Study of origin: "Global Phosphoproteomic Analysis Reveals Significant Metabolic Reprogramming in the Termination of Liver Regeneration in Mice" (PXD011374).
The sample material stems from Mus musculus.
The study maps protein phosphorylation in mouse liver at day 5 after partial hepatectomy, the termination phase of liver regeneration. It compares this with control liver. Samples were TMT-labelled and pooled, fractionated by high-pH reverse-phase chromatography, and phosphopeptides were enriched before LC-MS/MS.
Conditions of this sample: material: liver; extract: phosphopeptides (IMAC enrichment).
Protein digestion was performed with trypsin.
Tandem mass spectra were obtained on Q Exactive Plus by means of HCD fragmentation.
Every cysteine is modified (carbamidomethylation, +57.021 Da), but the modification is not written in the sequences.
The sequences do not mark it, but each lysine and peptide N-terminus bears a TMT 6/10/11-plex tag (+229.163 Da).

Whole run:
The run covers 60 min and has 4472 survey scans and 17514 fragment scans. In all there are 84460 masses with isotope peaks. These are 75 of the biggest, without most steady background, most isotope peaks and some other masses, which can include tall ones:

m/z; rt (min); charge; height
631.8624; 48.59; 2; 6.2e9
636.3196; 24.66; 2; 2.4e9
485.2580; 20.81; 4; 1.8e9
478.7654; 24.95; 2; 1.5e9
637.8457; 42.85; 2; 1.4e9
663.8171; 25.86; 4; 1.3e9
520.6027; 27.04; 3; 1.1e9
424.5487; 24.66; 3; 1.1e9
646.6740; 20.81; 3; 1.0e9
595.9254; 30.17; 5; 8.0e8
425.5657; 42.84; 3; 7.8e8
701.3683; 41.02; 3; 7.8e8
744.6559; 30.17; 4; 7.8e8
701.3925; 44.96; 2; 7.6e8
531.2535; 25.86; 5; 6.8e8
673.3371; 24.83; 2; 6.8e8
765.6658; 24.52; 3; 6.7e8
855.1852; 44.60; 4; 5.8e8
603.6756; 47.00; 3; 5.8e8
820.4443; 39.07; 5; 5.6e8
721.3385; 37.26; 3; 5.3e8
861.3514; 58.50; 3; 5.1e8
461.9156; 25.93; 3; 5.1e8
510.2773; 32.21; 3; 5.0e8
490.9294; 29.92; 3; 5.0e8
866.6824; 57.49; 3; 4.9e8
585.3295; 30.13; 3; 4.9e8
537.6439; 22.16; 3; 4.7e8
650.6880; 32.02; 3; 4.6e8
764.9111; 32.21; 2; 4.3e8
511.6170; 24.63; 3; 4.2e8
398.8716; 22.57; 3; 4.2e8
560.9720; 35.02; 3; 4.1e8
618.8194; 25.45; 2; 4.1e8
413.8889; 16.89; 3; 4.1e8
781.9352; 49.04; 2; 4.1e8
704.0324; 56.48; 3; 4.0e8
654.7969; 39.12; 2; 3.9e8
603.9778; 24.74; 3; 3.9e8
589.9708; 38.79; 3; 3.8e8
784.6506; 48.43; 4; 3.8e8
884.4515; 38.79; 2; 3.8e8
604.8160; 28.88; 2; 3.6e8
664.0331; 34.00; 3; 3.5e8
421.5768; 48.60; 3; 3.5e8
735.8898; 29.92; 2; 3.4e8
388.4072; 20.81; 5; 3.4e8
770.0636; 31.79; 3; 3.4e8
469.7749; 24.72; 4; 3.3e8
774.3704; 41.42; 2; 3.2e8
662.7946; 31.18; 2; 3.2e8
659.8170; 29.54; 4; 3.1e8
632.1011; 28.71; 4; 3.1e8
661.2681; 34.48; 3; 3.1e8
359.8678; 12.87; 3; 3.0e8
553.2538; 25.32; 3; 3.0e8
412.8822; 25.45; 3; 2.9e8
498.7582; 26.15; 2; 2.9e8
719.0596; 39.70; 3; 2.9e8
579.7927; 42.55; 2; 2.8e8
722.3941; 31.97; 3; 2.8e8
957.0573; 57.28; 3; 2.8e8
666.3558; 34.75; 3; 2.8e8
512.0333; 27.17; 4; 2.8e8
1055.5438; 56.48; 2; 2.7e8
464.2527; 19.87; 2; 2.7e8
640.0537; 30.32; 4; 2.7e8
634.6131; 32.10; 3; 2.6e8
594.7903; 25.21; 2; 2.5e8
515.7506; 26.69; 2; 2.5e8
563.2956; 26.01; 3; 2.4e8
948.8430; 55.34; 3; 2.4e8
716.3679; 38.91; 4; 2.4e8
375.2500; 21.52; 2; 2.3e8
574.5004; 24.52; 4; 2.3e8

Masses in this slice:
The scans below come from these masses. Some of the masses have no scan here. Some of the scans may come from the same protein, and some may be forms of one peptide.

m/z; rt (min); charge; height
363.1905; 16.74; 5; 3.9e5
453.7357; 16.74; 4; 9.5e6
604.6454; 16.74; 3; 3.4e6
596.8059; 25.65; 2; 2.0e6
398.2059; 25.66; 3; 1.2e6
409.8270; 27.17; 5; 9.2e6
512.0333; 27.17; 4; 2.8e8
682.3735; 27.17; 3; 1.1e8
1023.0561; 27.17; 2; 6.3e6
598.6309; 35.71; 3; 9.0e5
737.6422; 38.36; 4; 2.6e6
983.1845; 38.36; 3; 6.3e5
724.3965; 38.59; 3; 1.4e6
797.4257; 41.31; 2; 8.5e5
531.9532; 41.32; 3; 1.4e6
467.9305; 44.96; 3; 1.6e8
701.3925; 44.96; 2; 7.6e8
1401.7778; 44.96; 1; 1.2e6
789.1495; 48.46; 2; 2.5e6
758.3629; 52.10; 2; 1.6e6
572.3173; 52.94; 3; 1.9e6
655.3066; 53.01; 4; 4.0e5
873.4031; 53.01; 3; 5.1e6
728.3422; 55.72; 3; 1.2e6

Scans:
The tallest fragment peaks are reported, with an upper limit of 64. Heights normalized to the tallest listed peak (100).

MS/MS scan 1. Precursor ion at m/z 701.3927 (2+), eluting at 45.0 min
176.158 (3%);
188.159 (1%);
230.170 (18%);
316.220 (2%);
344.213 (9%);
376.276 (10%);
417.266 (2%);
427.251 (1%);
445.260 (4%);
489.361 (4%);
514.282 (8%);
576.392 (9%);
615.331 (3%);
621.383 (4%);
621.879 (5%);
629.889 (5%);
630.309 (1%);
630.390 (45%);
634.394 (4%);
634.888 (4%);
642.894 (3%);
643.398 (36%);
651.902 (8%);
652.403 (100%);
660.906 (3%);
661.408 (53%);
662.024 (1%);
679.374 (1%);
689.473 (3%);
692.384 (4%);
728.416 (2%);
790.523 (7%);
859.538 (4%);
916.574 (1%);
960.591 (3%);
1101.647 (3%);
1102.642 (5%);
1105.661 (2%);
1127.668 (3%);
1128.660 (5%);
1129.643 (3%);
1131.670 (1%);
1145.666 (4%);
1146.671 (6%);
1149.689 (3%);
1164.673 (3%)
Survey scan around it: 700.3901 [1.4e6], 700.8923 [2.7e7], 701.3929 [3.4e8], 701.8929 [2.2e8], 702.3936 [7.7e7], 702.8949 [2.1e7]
Identified fragments:
| m/z | ion |
|---|---|
| 376.276 | y1 |
| 489.361 | y2 |
| 576.392 | y3 |
| 689.473 | y4 |
| 790.523 | y5 |
| 344.213 | b1 |
| 445.260 | b2 |
| 859.538 | y6-98 |
| 960.591 | y7-98 |
| 427.251 | b2-18 |
| 514.282 | b3-98 |
| 615.331 | b4-98 |
| 728.416 | b5-98 |
| 316.220 | a1 |
| 417.266 | a2 |
| 652.403 | precursor-98(2+) |
| 692.384 | precursor-18(2+) |
| 230.170 | cleaved tag |
Best candidate: NTS(ph)TLSLK
Conf.: very strong, 98%
Source protein: TLC domain-containing protein 2 (Tlcd2, Q8VC26)

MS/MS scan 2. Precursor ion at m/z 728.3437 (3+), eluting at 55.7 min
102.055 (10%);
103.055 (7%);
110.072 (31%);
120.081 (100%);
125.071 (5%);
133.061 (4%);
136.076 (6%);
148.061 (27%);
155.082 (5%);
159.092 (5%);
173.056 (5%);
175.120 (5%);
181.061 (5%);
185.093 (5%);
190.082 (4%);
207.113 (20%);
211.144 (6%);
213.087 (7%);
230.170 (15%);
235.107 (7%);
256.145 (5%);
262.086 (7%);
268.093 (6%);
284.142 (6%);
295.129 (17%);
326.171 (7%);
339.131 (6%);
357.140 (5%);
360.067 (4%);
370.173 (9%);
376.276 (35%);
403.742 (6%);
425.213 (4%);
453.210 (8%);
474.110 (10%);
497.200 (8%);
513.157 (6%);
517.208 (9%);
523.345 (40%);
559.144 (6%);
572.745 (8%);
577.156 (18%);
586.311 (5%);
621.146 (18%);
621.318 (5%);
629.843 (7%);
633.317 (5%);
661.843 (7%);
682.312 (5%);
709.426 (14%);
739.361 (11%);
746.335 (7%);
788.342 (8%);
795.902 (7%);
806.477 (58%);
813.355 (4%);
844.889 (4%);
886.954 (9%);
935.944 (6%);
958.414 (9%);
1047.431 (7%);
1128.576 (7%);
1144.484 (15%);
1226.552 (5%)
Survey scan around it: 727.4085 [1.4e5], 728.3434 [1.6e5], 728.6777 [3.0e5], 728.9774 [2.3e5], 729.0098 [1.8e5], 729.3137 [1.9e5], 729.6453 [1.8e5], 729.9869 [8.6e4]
Identified fragments:
| m/z | ion |
|---|---|
| 148.061 | y1 |
| 295.129 | y2 |
| 813.355 | b5 |
| 1226.552 | b9 |
| 682.312 | b10(2+) |
| 788.342 | b12(2+) |
| 844.889 | b13(2+) |
| 1128.576 | b9-98 |
| 633.317 | b10-98(2+) |
| 739.361 | b12-98(2+) |
| 795.902 | b13-98(2+) |
| 935.944 | b15-18(2+) |
| 326.171 | internal PDL |
| 102.055 | immonium E |
| 110.072 | immonium H |
| 120.081 | immonium F |
| 230.170 | cleaved tag |
Best candidate: TSS(ph)LDNEGLHPDLLSFE
Conf.: weak, 40%
Lower-ranked matches: TS(ph)SLDNEGLHPDLLSFE (weak, 40%); T(ph)SSLDNEGLHPDLLSFE (very weak, 10%)
Source protein: Predicted gene 7694 (Gm7694, J3QNH8)

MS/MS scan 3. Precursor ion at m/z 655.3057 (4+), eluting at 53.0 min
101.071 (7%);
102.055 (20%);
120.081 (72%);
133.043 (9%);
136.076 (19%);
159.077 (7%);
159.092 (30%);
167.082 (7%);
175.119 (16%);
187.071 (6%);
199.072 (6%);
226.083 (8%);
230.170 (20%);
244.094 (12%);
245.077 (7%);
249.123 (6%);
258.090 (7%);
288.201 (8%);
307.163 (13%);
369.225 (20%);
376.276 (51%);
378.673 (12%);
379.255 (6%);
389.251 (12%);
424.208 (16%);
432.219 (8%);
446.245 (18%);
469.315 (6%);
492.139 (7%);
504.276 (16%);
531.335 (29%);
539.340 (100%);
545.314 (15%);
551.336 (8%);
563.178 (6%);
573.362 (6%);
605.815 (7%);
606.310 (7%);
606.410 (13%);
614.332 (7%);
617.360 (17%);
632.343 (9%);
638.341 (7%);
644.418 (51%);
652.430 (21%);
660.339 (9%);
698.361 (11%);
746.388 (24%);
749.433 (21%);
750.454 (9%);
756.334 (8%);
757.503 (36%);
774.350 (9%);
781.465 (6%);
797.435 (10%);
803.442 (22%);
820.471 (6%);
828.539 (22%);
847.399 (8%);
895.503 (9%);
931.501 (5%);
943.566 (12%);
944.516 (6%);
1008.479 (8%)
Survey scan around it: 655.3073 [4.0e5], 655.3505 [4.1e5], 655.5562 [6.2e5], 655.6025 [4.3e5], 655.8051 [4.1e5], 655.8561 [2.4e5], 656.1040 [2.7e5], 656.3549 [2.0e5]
Identified fragments:
| m/z | ion |
|---|---|
| 175.119 | y1 |
| 369.225 | y3 |
| 847.399 | y7 |
| 424.208 | y7(2+) |
| 446.245 | b2 |
| 545.314 | b3 |
| 632.343 | b4 |
| 746.388 | b5 |
| 1008.479 | b7 |
| 551.336 | y5-98 |
| 749.433 | y7-98 |
| 820.471 | y8-98 |
| 614.332 | b4-18 |
| 102.055 | immonium E |
| 120.081 | immonium F |
| 230.170 | cleaved tag |
Best candidate: TDVSNFDEEFTGEAPTLS(ph)PPR
Conf.: very strong, 98%
Source protein: Serine/threonine-protein kinase N1 (Pkn1, P70268)
Probably co-isolated: TTVLLADM(ox)NDFGTVNEIYK (4+), giving y1 376.276, b3 531.335, y2 539.340, b4 644.418, b5 757.503, y4 781.465, b6 828.539, y5 895.503, b7 943.566

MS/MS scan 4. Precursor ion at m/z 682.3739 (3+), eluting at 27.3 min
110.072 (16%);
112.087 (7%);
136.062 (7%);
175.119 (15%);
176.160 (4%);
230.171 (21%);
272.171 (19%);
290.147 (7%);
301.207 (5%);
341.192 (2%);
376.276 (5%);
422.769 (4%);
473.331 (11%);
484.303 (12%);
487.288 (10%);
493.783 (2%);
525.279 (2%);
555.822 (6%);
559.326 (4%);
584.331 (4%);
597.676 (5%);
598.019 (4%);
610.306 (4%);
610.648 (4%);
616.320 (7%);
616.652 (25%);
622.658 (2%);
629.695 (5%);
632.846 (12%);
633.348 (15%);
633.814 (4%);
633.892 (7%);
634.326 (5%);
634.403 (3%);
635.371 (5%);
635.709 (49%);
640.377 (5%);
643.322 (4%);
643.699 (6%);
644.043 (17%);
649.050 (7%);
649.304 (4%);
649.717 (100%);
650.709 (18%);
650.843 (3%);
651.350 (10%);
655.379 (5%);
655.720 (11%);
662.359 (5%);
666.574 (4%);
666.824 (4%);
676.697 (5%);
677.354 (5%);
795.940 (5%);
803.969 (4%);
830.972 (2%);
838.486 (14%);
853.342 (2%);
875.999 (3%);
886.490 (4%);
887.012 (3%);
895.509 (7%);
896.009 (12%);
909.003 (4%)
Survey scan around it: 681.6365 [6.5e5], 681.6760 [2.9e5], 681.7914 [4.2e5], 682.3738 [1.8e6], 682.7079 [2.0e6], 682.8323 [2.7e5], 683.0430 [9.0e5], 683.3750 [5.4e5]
Identified fragments:
| m/z | ion |
|---|---|
| 175.119 | y1 |
| 272.171 | y2 |
| 422.769 | b4(2+) |
| 487.288 | b5(2+) |
| 555.822 | b6(2+) |
| 584.331 | b7(2+) |
| 803.969 | b11(2+) |
| 341.192 | y3-98 |
| 830.972 | y13-98(2+) |
| 838.486 | b12-98(2+) |
| 887.012 | b13-98(2+) |
| 649.717 | precursor-98(3+) |
| 676.697 | precursor-17(3+) |
| 110.072 | immonium H |
| 112.087 | immonium R-17 |
| 230.171 | cleaved tag |
Best candidate: GAKEEHGGLIRS(ph)PR
Conf.: very strong, 99%
Source protein: Splicing factor U2AF 65 kDa subunit (U2af2, P26369)

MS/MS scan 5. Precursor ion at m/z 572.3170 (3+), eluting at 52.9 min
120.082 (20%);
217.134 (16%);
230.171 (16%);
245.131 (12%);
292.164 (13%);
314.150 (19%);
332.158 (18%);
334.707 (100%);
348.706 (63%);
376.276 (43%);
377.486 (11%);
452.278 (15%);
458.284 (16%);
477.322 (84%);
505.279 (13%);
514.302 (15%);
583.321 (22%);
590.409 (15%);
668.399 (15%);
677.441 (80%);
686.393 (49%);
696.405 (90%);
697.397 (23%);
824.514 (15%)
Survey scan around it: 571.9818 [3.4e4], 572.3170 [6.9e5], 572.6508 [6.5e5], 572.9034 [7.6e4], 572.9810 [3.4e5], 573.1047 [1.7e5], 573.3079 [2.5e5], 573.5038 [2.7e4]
Identified fragments:
| m/z | ion |
|---|---|
| 376.276 | y1 |
| 477.322 | y2 |
| 590.409 | y3 |
| 677.441 | y4 |
| 824.514 | y5 |
| 514.302 | b2 |
| 452.278 | y6-18(2+) |
| 583.321 | b3-98 |
| 292.164 | b3-98(2+) |
| 696.405 | b4-98 |
| 348.706 | b4-98(2+) |
| 217.134 | internal PF-28 |
| 245.131 | internal PF |
| 120.082 | immonium F |
| 230.171 | cleaved tag |
Best candidate: FHS(ph)LPFSLTK
Conf.: very strong, 99%
Source protein: Ubiquitin carboxyl-terminal hydrolase CYLD (Cyld, Q80TQ2)

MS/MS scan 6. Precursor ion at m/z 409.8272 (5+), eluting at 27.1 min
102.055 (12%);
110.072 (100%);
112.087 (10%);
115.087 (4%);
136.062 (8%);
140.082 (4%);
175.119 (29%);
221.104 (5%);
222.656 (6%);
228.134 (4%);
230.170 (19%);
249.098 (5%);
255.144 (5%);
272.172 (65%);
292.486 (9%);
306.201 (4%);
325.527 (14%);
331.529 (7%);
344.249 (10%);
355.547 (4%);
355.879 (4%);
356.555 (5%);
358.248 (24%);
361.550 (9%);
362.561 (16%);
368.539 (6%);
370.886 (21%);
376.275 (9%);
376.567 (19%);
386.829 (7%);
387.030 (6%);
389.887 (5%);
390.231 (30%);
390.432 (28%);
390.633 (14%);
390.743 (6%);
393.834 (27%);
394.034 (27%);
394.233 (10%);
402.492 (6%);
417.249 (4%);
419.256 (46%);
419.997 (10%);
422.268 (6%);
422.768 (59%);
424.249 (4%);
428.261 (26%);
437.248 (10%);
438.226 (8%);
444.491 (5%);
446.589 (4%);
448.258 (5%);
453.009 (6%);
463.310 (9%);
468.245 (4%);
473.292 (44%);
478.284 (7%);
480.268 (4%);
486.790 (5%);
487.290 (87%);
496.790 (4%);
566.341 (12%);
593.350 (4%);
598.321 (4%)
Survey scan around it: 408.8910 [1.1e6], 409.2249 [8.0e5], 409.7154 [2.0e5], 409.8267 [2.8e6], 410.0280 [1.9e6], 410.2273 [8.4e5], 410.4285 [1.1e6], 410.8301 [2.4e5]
Same neutral mass as scan 4, in a different charge state and at about the same time. Recurring here: scan 4's b4(2+), b5(2+), y1 and y2.
Identified fragments:
| m/z | ion |
|---|---|
| 175.119 | y1 |
| 272.172 | y2 |
| 468.245 | y8(2+) |
| 358.248 | b3(2+) |
| 422.768 | b4(2+) |
| 487.290 | b5(2+) |
| 370.886 | b6(3+) |
| 389.887 | b7(3+) |
| 446.589 | b9(3+) |
| 255.144 | y2-17 |
| 390.743 | y7-98(2+) |
| 419.256 | y8-98(2+) |
| 478.284 | b5-18(2+) |
| 390.231 | precursor-98(5+) |
| 228.134 | internal GGL |
| 102.055 | immonium E |
| 110.072 | immonium H |
| 112.087 | immonium R-17 |
| 230.170 | cleaved tag |
| 390.432 | precursor-98(5+)+i |
| 390.633 | precursor-98(5+)+2i |
Best candidate: GAKEEHGGLIRS(ph)PR
Conf.: very strong, 99%
Source protein: Splicing factor U2AF 65 kDa subunit (U2af2, P26369)

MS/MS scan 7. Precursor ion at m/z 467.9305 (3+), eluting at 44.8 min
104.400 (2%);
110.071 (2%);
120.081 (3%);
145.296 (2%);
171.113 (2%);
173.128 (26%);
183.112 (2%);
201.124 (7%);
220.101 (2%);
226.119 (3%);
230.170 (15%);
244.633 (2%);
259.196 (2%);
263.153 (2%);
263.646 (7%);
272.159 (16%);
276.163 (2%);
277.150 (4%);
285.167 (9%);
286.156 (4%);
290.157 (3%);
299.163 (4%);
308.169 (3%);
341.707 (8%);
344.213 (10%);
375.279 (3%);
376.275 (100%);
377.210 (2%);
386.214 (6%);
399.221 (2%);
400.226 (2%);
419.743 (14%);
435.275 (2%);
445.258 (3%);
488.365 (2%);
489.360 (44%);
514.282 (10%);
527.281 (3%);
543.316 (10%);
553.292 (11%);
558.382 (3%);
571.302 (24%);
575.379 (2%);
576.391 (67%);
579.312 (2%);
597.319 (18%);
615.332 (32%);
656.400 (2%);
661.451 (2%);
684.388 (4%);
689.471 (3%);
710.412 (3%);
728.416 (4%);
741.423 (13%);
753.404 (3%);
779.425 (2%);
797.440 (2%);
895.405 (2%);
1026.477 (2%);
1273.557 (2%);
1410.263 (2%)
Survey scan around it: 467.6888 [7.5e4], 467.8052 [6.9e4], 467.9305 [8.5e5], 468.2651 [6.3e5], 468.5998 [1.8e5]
Same neutral mass as scan 1, in a different charge state and at about the same time. Recurring here: scan 1's b1, b2, y1, y2, y3 and y4.
Identified fragments:
| m/z | ion |
|---|---|
| 376.275 | y1 |
| 489.360 | y2 |
| 576.391 | y3 |
| 689.471 | y4 |
| 344.213 | b1 |
| 445.258 | b2 |
| 558.382 | y3-18 |
| 514.282 | b3-98 |
| 615.332 | b4-98 |
| 728.416 | b5-98 |
| 895.405 | b6-18 |
| 435.275 | precursor-98(3+) |
| 173.128 | internal LS-28 |
| 183.112 | internal LS-18 |
| 201.124 | internal LS |
| 230.170 | cleaved tag |
Best candidate: NTS(ph)TLSLK
Conf.: strong, 90%
Lower-ranked matches: NTST(ph)LSLK (very weak, 10%)
Source protein: TLC domain-containing protein 2 (Tlcd2, Q8VC26)

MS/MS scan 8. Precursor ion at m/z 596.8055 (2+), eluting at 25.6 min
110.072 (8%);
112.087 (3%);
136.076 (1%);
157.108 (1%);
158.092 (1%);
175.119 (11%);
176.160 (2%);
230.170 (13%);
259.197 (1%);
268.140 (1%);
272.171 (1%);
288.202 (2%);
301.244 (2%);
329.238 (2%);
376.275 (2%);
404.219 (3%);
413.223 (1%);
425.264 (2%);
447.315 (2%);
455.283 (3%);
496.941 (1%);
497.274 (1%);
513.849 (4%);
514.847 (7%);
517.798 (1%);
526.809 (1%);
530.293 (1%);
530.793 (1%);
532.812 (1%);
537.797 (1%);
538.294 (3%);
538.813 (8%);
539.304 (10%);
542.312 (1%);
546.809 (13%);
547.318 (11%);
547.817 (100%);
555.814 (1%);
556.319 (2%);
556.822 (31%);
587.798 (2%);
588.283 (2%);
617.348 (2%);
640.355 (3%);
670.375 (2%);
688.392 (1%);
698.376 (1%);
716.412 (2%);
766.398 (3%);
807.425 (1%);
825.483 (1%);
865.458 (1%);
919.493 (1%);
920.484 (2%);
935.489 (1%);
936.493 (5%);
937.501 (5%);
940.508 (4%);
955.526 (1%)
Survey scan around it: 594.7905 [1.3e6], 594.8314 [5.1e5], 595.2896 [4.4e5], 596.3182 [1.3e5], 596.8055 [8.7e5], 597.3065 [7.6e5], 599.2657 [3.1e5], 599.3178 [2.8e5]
Identified fragments:
| m/z | ion |
|---|---|
| 175.119 | y1 |
| 288.202 | y2 |
| 425.264 | y3 |
| 640.355 | y5 |
| 329.238 | b1 |
| 157.108 | y1-18 |
| 158.092 | y1-17 |
| 766.398 | y7-98 |
| 455.283 | b3-98 |
| 542.312 | b4-98 |
| 670.375 | b5-98 |
| 807.425 | b6-98 |
| 404.219 | b6-98(2+) |
| 301.244 | a1 |
| 547.817 | precursor-98(2+) |
| 587.798 | precursor-18(2+) |
| 588.283 | precursor-17(2+) |
| 110.072 | immonium H |
| 112.087 | immonium R-17 |
| 230.170 | cleaved tag |
Best candidate: VGS(ph)SQHLR
Conf.: strong, 95%
Source protein: Predicted gene 7694 (Gm7694, J3QNH8)

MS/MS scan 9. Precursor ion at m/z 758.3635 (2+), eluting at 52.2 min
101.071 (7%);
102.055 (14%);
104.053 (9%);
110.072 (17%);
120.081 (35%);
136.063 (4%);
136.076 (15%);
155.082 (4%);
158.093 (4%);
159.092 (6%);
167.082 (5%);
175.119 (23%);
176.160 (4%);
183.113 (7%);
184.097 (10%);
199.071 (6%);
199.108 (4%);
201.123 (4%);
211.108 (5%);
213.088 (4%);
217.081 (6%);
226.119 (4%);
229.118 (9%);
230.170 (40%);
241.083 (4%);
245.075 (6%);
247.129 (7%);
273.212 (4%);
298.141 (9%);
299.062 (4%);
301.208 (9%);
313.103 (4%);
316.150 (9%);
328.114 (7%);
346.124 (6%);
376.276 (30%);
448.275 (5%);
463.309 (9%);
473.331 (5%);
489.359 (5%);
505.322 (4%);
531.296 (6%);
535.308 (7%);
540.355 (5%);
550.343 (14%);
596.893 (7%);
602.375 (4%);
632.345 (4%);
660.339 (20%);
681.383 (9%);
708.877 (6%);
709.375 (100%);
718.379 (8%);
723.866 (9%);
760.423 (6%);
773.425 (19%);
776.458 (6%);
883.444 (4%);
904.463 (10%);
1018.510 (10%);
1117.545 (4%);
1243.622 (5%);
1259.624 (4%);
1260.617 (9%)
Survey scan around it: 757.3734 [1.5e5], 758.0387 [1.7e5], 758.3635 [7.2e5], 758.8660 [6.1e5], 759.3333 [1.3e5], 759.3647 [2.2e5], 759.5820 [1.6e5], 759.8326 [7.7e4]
Identified fragments:
| m/z | ion |
|---|---|
| 175.119 | y1 |
| 301.208 | b1 |
| 448.275 | b2 |
| 535.308 | b3 |
| 760.423 | b5 |
| 158.093 | y1-17 |
| 883.444 | y7-98 |
| 1117.545 | y9-98 |
| 1243.622 | b9-98 |
| 273.212 | a1 |
| 709.375 | precursor-98(2+) |
| 101.071 | immonium Q |
| 120.081 | immonium F |
| 159.092 | immonium W |
| 230.170 | cleaved tag |
Best candidate: AFSPQWS(ph)LDR
Conf.: very strong, 98%
Source protein: Adenylate cyclase type 4 (Adcy4, Q91WF3)

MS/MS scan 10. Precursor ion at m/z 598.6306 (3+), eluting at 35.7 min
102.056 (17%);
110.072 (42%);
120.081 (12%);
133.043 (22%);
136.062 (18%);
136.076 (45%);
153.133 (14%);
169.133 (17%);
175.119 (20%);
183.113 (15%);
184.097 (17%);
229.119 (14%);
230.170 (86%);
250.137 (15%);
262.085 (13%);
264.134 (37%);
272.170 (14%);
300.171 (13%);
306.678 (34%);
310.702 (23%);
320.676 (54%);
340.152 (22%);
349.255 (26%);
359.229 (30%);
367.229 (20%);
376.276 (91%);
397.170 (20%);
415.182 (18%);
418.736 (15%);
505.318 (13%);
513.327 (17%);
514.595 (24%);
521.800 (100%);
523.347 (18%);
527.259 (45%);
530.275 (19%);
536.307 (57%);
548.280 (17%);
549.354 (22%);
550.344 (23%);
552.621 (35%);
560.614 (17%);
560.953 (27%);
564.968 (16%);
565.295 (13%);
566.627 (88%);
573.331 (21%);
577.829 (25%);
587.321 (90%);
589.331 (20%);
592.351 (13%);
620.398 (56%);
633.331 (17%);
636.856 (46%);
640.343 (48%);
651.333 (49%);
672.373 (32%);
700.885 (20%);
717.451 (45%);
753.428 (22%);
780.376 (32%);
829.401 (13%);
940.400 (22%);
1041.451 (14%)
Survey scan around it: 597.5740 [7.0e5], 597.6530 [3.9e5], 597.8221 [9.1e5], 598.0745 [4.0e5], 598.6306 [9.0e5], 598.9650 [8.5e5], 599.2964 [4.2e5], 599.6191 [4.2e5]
Identified fragments:
| m/z | ion |
|---|---|
| 376.276 | y1 |
| 536.307 | y2 |
| 651.333 | y3 |
| 780.376 | y4 |
| 940.400 | y5 |
| 1041.451 | y6 |
| 367.229 | b1 |
| 527.259 | b2 |
| 264.134 | b2(2+) |
| 640.343 | b3 |
| 320.676 | b3(2+) |
| 753.428 | b4 |
| 418.736 | b5-18(2+) |
| 102.056 | immonium E |
| 110.072 | immonium H |
| 133.043 | immonium C(cam) |
| 230.170 | cleaved tag |
Best candidate: HCLLTCEDCK
Conf.: very strong, 99%
Source protein: OCIA domain-containing protein 2 (Ociad2, Q9D8W7)

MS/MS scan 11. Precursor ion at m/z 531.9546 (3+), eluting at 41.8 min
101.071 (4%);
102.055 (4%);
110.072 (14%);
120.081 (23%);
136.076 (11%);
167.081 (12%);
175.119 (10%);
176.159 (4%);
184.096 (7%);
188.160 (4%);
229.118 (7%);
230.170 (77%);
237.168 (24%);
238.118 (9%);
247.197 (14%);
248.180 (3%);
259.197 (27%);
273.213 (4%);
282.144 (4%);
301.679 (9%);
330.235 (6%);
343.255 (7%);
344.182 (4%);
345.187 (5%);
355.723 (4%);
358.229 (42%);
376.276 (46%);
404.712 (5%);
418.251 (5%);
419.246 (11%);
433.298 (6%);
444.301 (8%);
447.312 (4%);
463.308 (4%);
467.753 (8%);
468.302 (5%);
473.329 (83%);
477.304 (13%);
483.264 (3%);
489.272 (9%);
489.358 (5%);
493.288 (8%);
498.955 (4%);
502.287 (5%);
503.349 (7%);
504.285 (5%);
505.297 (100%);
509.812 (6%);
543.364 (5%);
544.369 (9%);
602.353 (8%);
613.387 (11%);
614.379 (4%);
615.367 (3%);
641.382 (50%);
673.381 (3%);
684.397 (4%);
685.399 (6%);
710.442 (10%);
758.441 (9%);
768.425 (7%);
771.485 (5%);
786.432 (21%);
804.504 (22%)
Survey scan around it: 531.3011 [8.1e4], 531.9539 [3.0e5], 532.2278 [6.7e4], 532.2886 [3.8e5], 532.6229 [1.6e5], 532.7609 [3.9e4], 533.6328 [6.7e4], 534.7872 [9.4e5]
Identified fragments:
| m/z | ion |
|---|---|
| 376.276 | y1 |
| 473.329 | y2 |
| 237.168 | y2(2+) |
| 544.369 | y3 |
| 404.712 | y5(2+) |
| 358.229 | b1 |
| 505.297 | b2 |
| 602.353 | b3 |
| 786.432 | b5 |
| 613.387 | y4-98 |
| 710.442 | y5-98 |
| 355.723 | y5-98(2+) |
| 768.425 | b5-18 |
| 330.235 | a1 |
| 477.304 | a2 |
| 758.441 | a5 |
| 282.144 | internal PPS |
| 101.071 | immonium Q |
| 120.081 | immonium F |
| 230.170 | cleaved tag |
Best candidate: QFPPSPS(ph)APK
Conf.: very strong, 99%
Source protein: Peroxisomal membrane protein PEX14 (Pex14, Q9R0A0)

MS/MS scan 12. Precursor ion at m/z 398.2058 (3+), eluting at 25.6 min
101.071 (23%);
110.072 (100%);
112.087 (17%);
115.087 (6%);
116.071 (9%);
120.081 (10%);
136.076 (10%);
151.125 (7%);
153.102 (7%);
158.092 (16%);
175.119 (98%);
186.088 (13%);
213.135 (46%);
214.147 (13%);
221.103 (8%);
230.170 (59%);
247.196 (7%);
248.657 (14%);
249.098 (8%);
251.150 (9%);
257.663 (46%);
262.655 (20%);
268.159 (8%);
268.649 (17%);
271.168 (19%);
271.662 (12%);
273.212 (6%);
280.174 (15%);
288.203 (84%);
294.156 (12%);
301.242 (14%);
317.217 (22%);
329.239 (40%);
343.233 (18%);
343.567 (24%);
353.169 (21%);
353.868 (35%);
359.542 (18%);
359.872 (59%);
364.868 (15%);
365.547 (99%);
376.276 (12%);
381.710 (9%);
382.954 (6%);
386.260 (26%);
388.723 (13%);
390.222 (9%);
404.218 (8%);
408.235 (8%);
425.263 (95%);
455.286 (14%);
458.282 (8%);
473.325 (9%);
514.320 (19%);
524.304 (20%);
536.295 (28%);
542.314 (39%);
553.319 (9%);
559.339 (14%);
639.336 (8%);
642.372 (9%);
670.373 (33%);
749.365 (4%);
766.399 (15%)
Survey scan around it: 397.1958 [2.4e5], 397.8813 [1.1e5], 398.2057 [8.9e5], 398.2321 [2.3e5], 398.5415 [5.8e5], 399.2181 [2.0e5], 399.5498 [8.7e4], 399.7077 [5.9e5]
Same neutral mass as scan 8, at another charge and at about the same time. Shared peaks include scan 8's b1, y1, y2 and y3.
Identified fragments:
| m/z | ion |
|---|---|
| 175.119 | y1 |
| 288.203 | y2 |
| 425.263 | y3 |
| 213.135 | y3(2+) |
| 553.319 | y4 |
| 329.239 | b1 |
| 386.260 | b2 |
| 158.092 | y1-17 |
| 408.235 | y3-17 |
| 536.295 | y4-17 |
| 268.649 | y4-17(2+) |
| 766.399 | y7-98 |
| 455.286 | b3-98 |
| 542.314 | b4-98 |
| 670.373 | b5-98 |
| 404.218 | b6-98(2+) |
| 301.242 | a1 |
| 365.547 | precursor-98(3+) |
| 251.150 | internal HL |
| 101.071 | immonium Q |
| 110.072 | immonium H |
| 112.087 | immonium R-17 |
| 230.170 | cleaved tag |
Best candidate: VGS(ph)SQHLR
Conf.: moderate, 80%
Lower-ranked matches: VGSS(ph)QHLR (very weak, 20%)
Source protein: Predicted gene 7694 (Gm7694, J3QNH8)

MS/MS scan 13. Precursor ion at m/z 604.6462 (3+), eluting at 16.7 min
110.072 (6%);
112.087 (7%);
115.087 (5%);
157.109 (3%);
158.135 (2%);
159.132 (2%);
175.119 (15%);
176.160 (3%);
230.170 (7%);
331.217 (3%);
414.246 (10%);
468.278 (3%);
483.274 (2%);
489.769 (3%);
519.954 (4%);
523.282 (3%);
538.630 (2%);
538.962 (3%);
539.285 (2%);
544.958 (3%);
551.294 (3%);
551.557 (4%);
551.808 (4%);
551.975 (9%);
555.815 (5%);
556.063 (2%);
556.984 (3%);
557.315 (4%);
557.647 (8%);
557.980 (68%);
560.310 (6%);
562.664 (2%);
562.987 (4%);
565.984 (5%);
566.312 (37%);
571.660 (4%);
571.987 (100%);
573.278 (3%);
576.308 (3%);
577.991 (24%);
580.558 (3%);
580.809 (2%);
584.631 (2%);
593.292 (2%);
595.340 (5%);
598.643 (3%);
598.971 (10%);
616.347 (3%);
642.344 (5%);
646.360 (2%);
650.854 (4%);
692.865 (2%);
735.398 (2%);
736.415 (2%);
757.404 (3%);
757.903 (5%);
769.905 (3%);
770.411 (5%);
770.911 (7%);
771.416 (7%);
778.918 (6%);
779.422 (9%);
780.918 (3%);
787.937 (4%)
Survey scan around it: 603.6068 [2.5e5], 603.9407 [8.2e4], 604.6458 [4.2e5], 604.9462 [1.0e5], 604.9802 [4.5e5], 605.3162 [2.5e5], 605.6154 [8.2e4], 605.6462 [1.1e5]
Identified fragments:
| m/z | ion |
|---|---|
| 175.119 | y1 |
| 414.246 | y4 |
| 331.217 | b1 |
| 468.278 | b2 |
| 489.769 | b6(2+) |
| 616.347 | b8(2+) |
| 157.109 | y1-18 |
| 736.415 | y7-98 |
| 650.854 | b9-98(2+) |
| 571.987 | precursor-98(3+) |
| 598.643 | precursor-18(3+) |
| 598.971 | precursor-17(3+) |
| 110.072 | immonium H |
| 112.087 | immonium R-17 |
| 230.170 | cleaved tag |
Best candidate: THQPERPRS(ph)PAAR
Conf.: very strong, 99%
Source protein: Zinc finger protein 219 (Znf219, Q6IQX8)

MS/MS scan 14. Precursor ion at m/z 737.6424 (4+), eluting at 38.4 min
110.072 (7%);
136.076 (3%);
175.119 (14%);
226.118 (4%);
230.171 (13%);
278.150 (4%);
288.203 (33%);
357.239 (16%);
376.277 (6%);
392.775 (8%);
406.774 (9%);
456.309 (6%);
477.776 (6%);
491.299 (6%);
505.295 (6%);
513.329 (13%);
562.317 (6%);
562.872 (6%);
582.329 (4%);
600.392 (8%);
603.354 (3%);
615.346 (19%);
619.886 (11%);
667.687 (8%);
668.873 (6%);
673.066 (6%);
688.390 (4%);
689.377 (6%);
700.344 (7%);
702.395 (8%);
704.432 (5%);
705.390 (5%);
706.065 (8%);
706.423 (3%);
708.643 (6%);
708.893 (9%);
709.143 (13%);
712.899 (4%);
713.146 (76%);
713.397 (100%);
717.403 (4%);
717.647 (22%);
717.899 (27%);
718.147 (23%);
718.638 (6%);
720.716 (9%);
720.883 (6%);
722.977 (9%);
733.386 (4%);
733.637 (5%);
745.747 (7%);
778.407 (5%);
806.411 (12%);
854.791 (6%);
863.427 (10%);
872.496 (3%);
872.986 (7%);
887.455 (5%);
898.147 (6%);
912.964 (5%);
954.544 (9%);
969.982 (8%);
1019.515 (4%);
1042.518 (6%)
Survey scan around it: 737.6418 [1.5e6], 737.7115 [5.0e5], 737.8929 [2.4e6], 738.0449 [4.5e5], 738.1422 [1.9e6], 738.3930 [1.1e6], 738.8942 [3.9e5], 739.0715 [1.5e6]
Identified fragments:
| m/z | ion |
|---|---|
| 175.119 | y1 |
| 288.203 | y2 |
| 615.346 | y5 |
| 1042.518 | y9 |
| 806.411 | y14(2+) |
| 863.427 | y15(2+) |
| 912.964 | y16(2+) |
| 969.982 | y17(2+) |
| 1019.515 | y18(2+) |
| 505.295 | b5(2+) |
| 562.317 | b6(2+) |
| 668.873 | b8(2+) |
| 717.403 | b9(2+) |
| 778.407 | b17(3+) |
| 887.455 | b20(3+) |
| 357.239 | b3-98(2+) |
| 406.774 | b4-98(2+) |
| 456.309 | b5-98(2+) |
| 513.329 | b6-98(2+) |
| 619.886 | b8-98(2+) |
| 708.893 | b9-17(2+) |
| 713.146 | precursor-98(4+) |
| 733.386 | precursor-17(4+) |
| 226.118 | internal PQ |
| 230.171 | cleaved tag |
| 713.397 | precursor-98(4+)+i |
| 733.637 | precursor-17(4+)+i |
Best candidate: KGS(ph)VVNVNPTNTRPQSDTPEIR
Conf.: very strong, 99%
Source protein: Mitogen-activated protein kinase kinase kinase kinase 4 (Map4k4, P97820)

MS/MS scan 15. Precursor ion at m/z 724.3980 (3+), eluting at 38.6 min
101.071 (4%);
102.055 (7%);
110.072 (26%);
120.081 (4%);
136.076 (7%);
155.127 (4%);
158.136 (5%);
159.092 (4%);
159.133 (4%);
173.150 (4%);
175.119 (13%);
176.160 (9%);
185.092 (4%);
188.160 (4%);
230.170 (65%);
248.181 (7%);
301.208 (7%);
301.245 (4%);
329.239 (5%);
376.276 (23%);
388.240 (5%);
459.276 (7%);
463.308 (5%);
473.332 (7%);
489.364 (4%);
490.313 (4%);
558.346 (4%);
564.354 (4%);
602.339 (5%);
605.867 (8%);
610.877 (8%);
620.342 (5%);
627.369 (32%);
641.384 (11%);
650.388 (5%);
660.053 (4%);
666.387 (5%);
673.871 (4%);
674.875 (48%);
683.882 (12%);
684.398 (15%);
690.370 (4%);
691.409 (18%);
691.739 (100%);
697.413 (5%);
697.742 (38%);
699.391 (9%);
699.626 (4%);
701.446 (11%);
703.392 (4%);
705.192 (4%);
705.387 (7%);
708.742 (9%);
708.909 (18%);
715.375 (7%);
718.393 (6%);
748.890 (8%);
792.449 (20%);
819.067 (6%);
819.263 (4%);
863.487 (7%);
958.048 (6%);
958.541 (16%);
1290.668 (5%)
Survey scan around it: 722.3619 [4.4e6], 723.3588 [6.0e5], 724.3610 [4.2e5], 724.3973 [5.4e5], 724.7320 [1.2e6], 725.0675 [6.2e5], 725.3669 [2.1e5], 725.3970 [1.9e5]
Identified fragments:
| m/z | ion |
|---|---|
| 376.276 | y1 |
| 463.308 | y2 |
| 564.354 | y3 |
| 792.449 | y5 |
| 863.487 | y6 |
| 610.877 | y7(2+) |
| 301.208 | b1 |
| 388.240 | b2 |
| 459.276 | b3 |
| 558.346 | b4 |
| 690.370 | b9(2+) |
| 666.387 | y8-18(2+) |
| 627.369 | b5-98 |
| 605.867 | b8-98(2+) |
| 641.384 | b9-98(2+) |
| 691.739 | precursor-98(3+) |
| 718.393 | precursor-18(3+) |
| 102.055 | immonium E |
| 230.170 | cleaved tag |
Best candidate: ASAVS(ph)PEKAPMTSK
Conf.: very strong, 99%
Source protein: Treacle protein (Tcof1, O08784)

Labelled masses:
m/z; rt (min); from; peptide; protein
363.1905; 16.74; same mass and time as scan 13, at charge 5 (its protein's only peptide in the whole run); THQPERPRS(ph)PAAR; Znf219 (rests on one peptide)
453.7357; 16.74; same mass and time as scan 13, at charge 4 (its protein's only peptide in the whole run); THQPERPRS(ph)PAAR; Znf219 (rests on one peptide)
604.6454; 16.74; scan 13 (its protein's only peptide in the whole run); THQPERPRS(ph)PAAR; Znf219 (rests on one peptide)
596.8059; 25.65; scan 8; VGS(ph)SQHLR; Predicted gene 7694 (J3QNH8)
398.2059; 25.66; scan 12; VGS(ph)SQHLR (site uncertain); Predicted gene 7694 (J3QNH8)
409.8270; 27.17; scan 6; GAKEEHGGLIRS(ph)PR; U2af2
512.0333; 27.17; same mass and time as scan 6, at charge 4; GAKEEHGGLIRS(ph)PR; U2af2
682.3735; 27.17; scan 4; GAKEEHGGLIRS(ph)PR; U2af2
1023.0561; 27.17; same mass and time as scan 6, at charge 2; GAKEEHGGLIRS(ph)PR; U2af2
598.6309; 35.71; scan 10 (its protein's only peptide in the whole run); HCLLTCEDCK; Ociad2 (rests on one peptide)
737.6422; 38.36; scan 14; KGS(ph)VVNVNPTNTRPQSDTPEIR; Map4k4
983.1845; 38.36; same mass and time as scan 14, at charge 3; KGS(ph)VVNVNPTNTRPQSDTPEIR; Map4k4
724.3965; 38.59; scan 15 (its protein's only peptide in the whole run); ASAVS(ph)PEKAPMTSK; Tcof1 (rests on one peptide)
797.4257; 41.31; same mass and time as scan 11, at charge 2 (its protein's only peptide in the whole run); QFPPSPS(ph)APK; Pex14 (rests on one peptide)
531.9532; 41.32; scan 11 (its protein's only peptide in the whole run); QFPPSPS(ph)APK; Pex14 (rests on one peptide)
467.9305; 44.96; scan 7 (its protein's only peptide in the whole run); NTS(ph)TLSLK (site uncertain); Tlcd2 (rests on one peptide)
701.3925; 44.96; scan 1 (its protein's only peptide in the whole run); NTS(ph)TLSLK; Tlcd2 (rests on one peptide)
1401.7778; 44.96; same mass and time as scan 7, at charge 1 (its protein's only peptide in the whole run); NTS(ph)TLSLK (site uncertain); Tlcd2 (rests on one peptide)
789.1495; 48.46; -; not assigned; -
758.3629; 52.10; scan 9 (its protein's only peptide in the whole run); AFSPQWS(ph)LDR; Adcy4 (rests on one peptide)
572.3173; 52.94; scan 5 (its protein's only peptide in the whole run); FHS(ph)LPFSLTK; Cyld (rests on one peptide)
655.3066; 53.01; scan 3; TDVSNFDEEFTGEAPTLS(ph)PPR; Pkn1
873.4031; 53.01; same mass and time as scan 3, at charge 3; TDVSNFDEEFTGEAPTLS(ph)PPR; Pkn1
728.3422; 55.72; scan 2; TSS(ph)LDNEGLHPDLLSFE (site uncertain); Predicted gene 7694 (J3QNH8)

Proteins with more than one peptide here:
- Scans 2, 8 and 12: 2 peptides of Predicted gene 7694 (Gm7694, J3QNH8). These scans cover residues 45-52 and 254-270 of its 270 residues.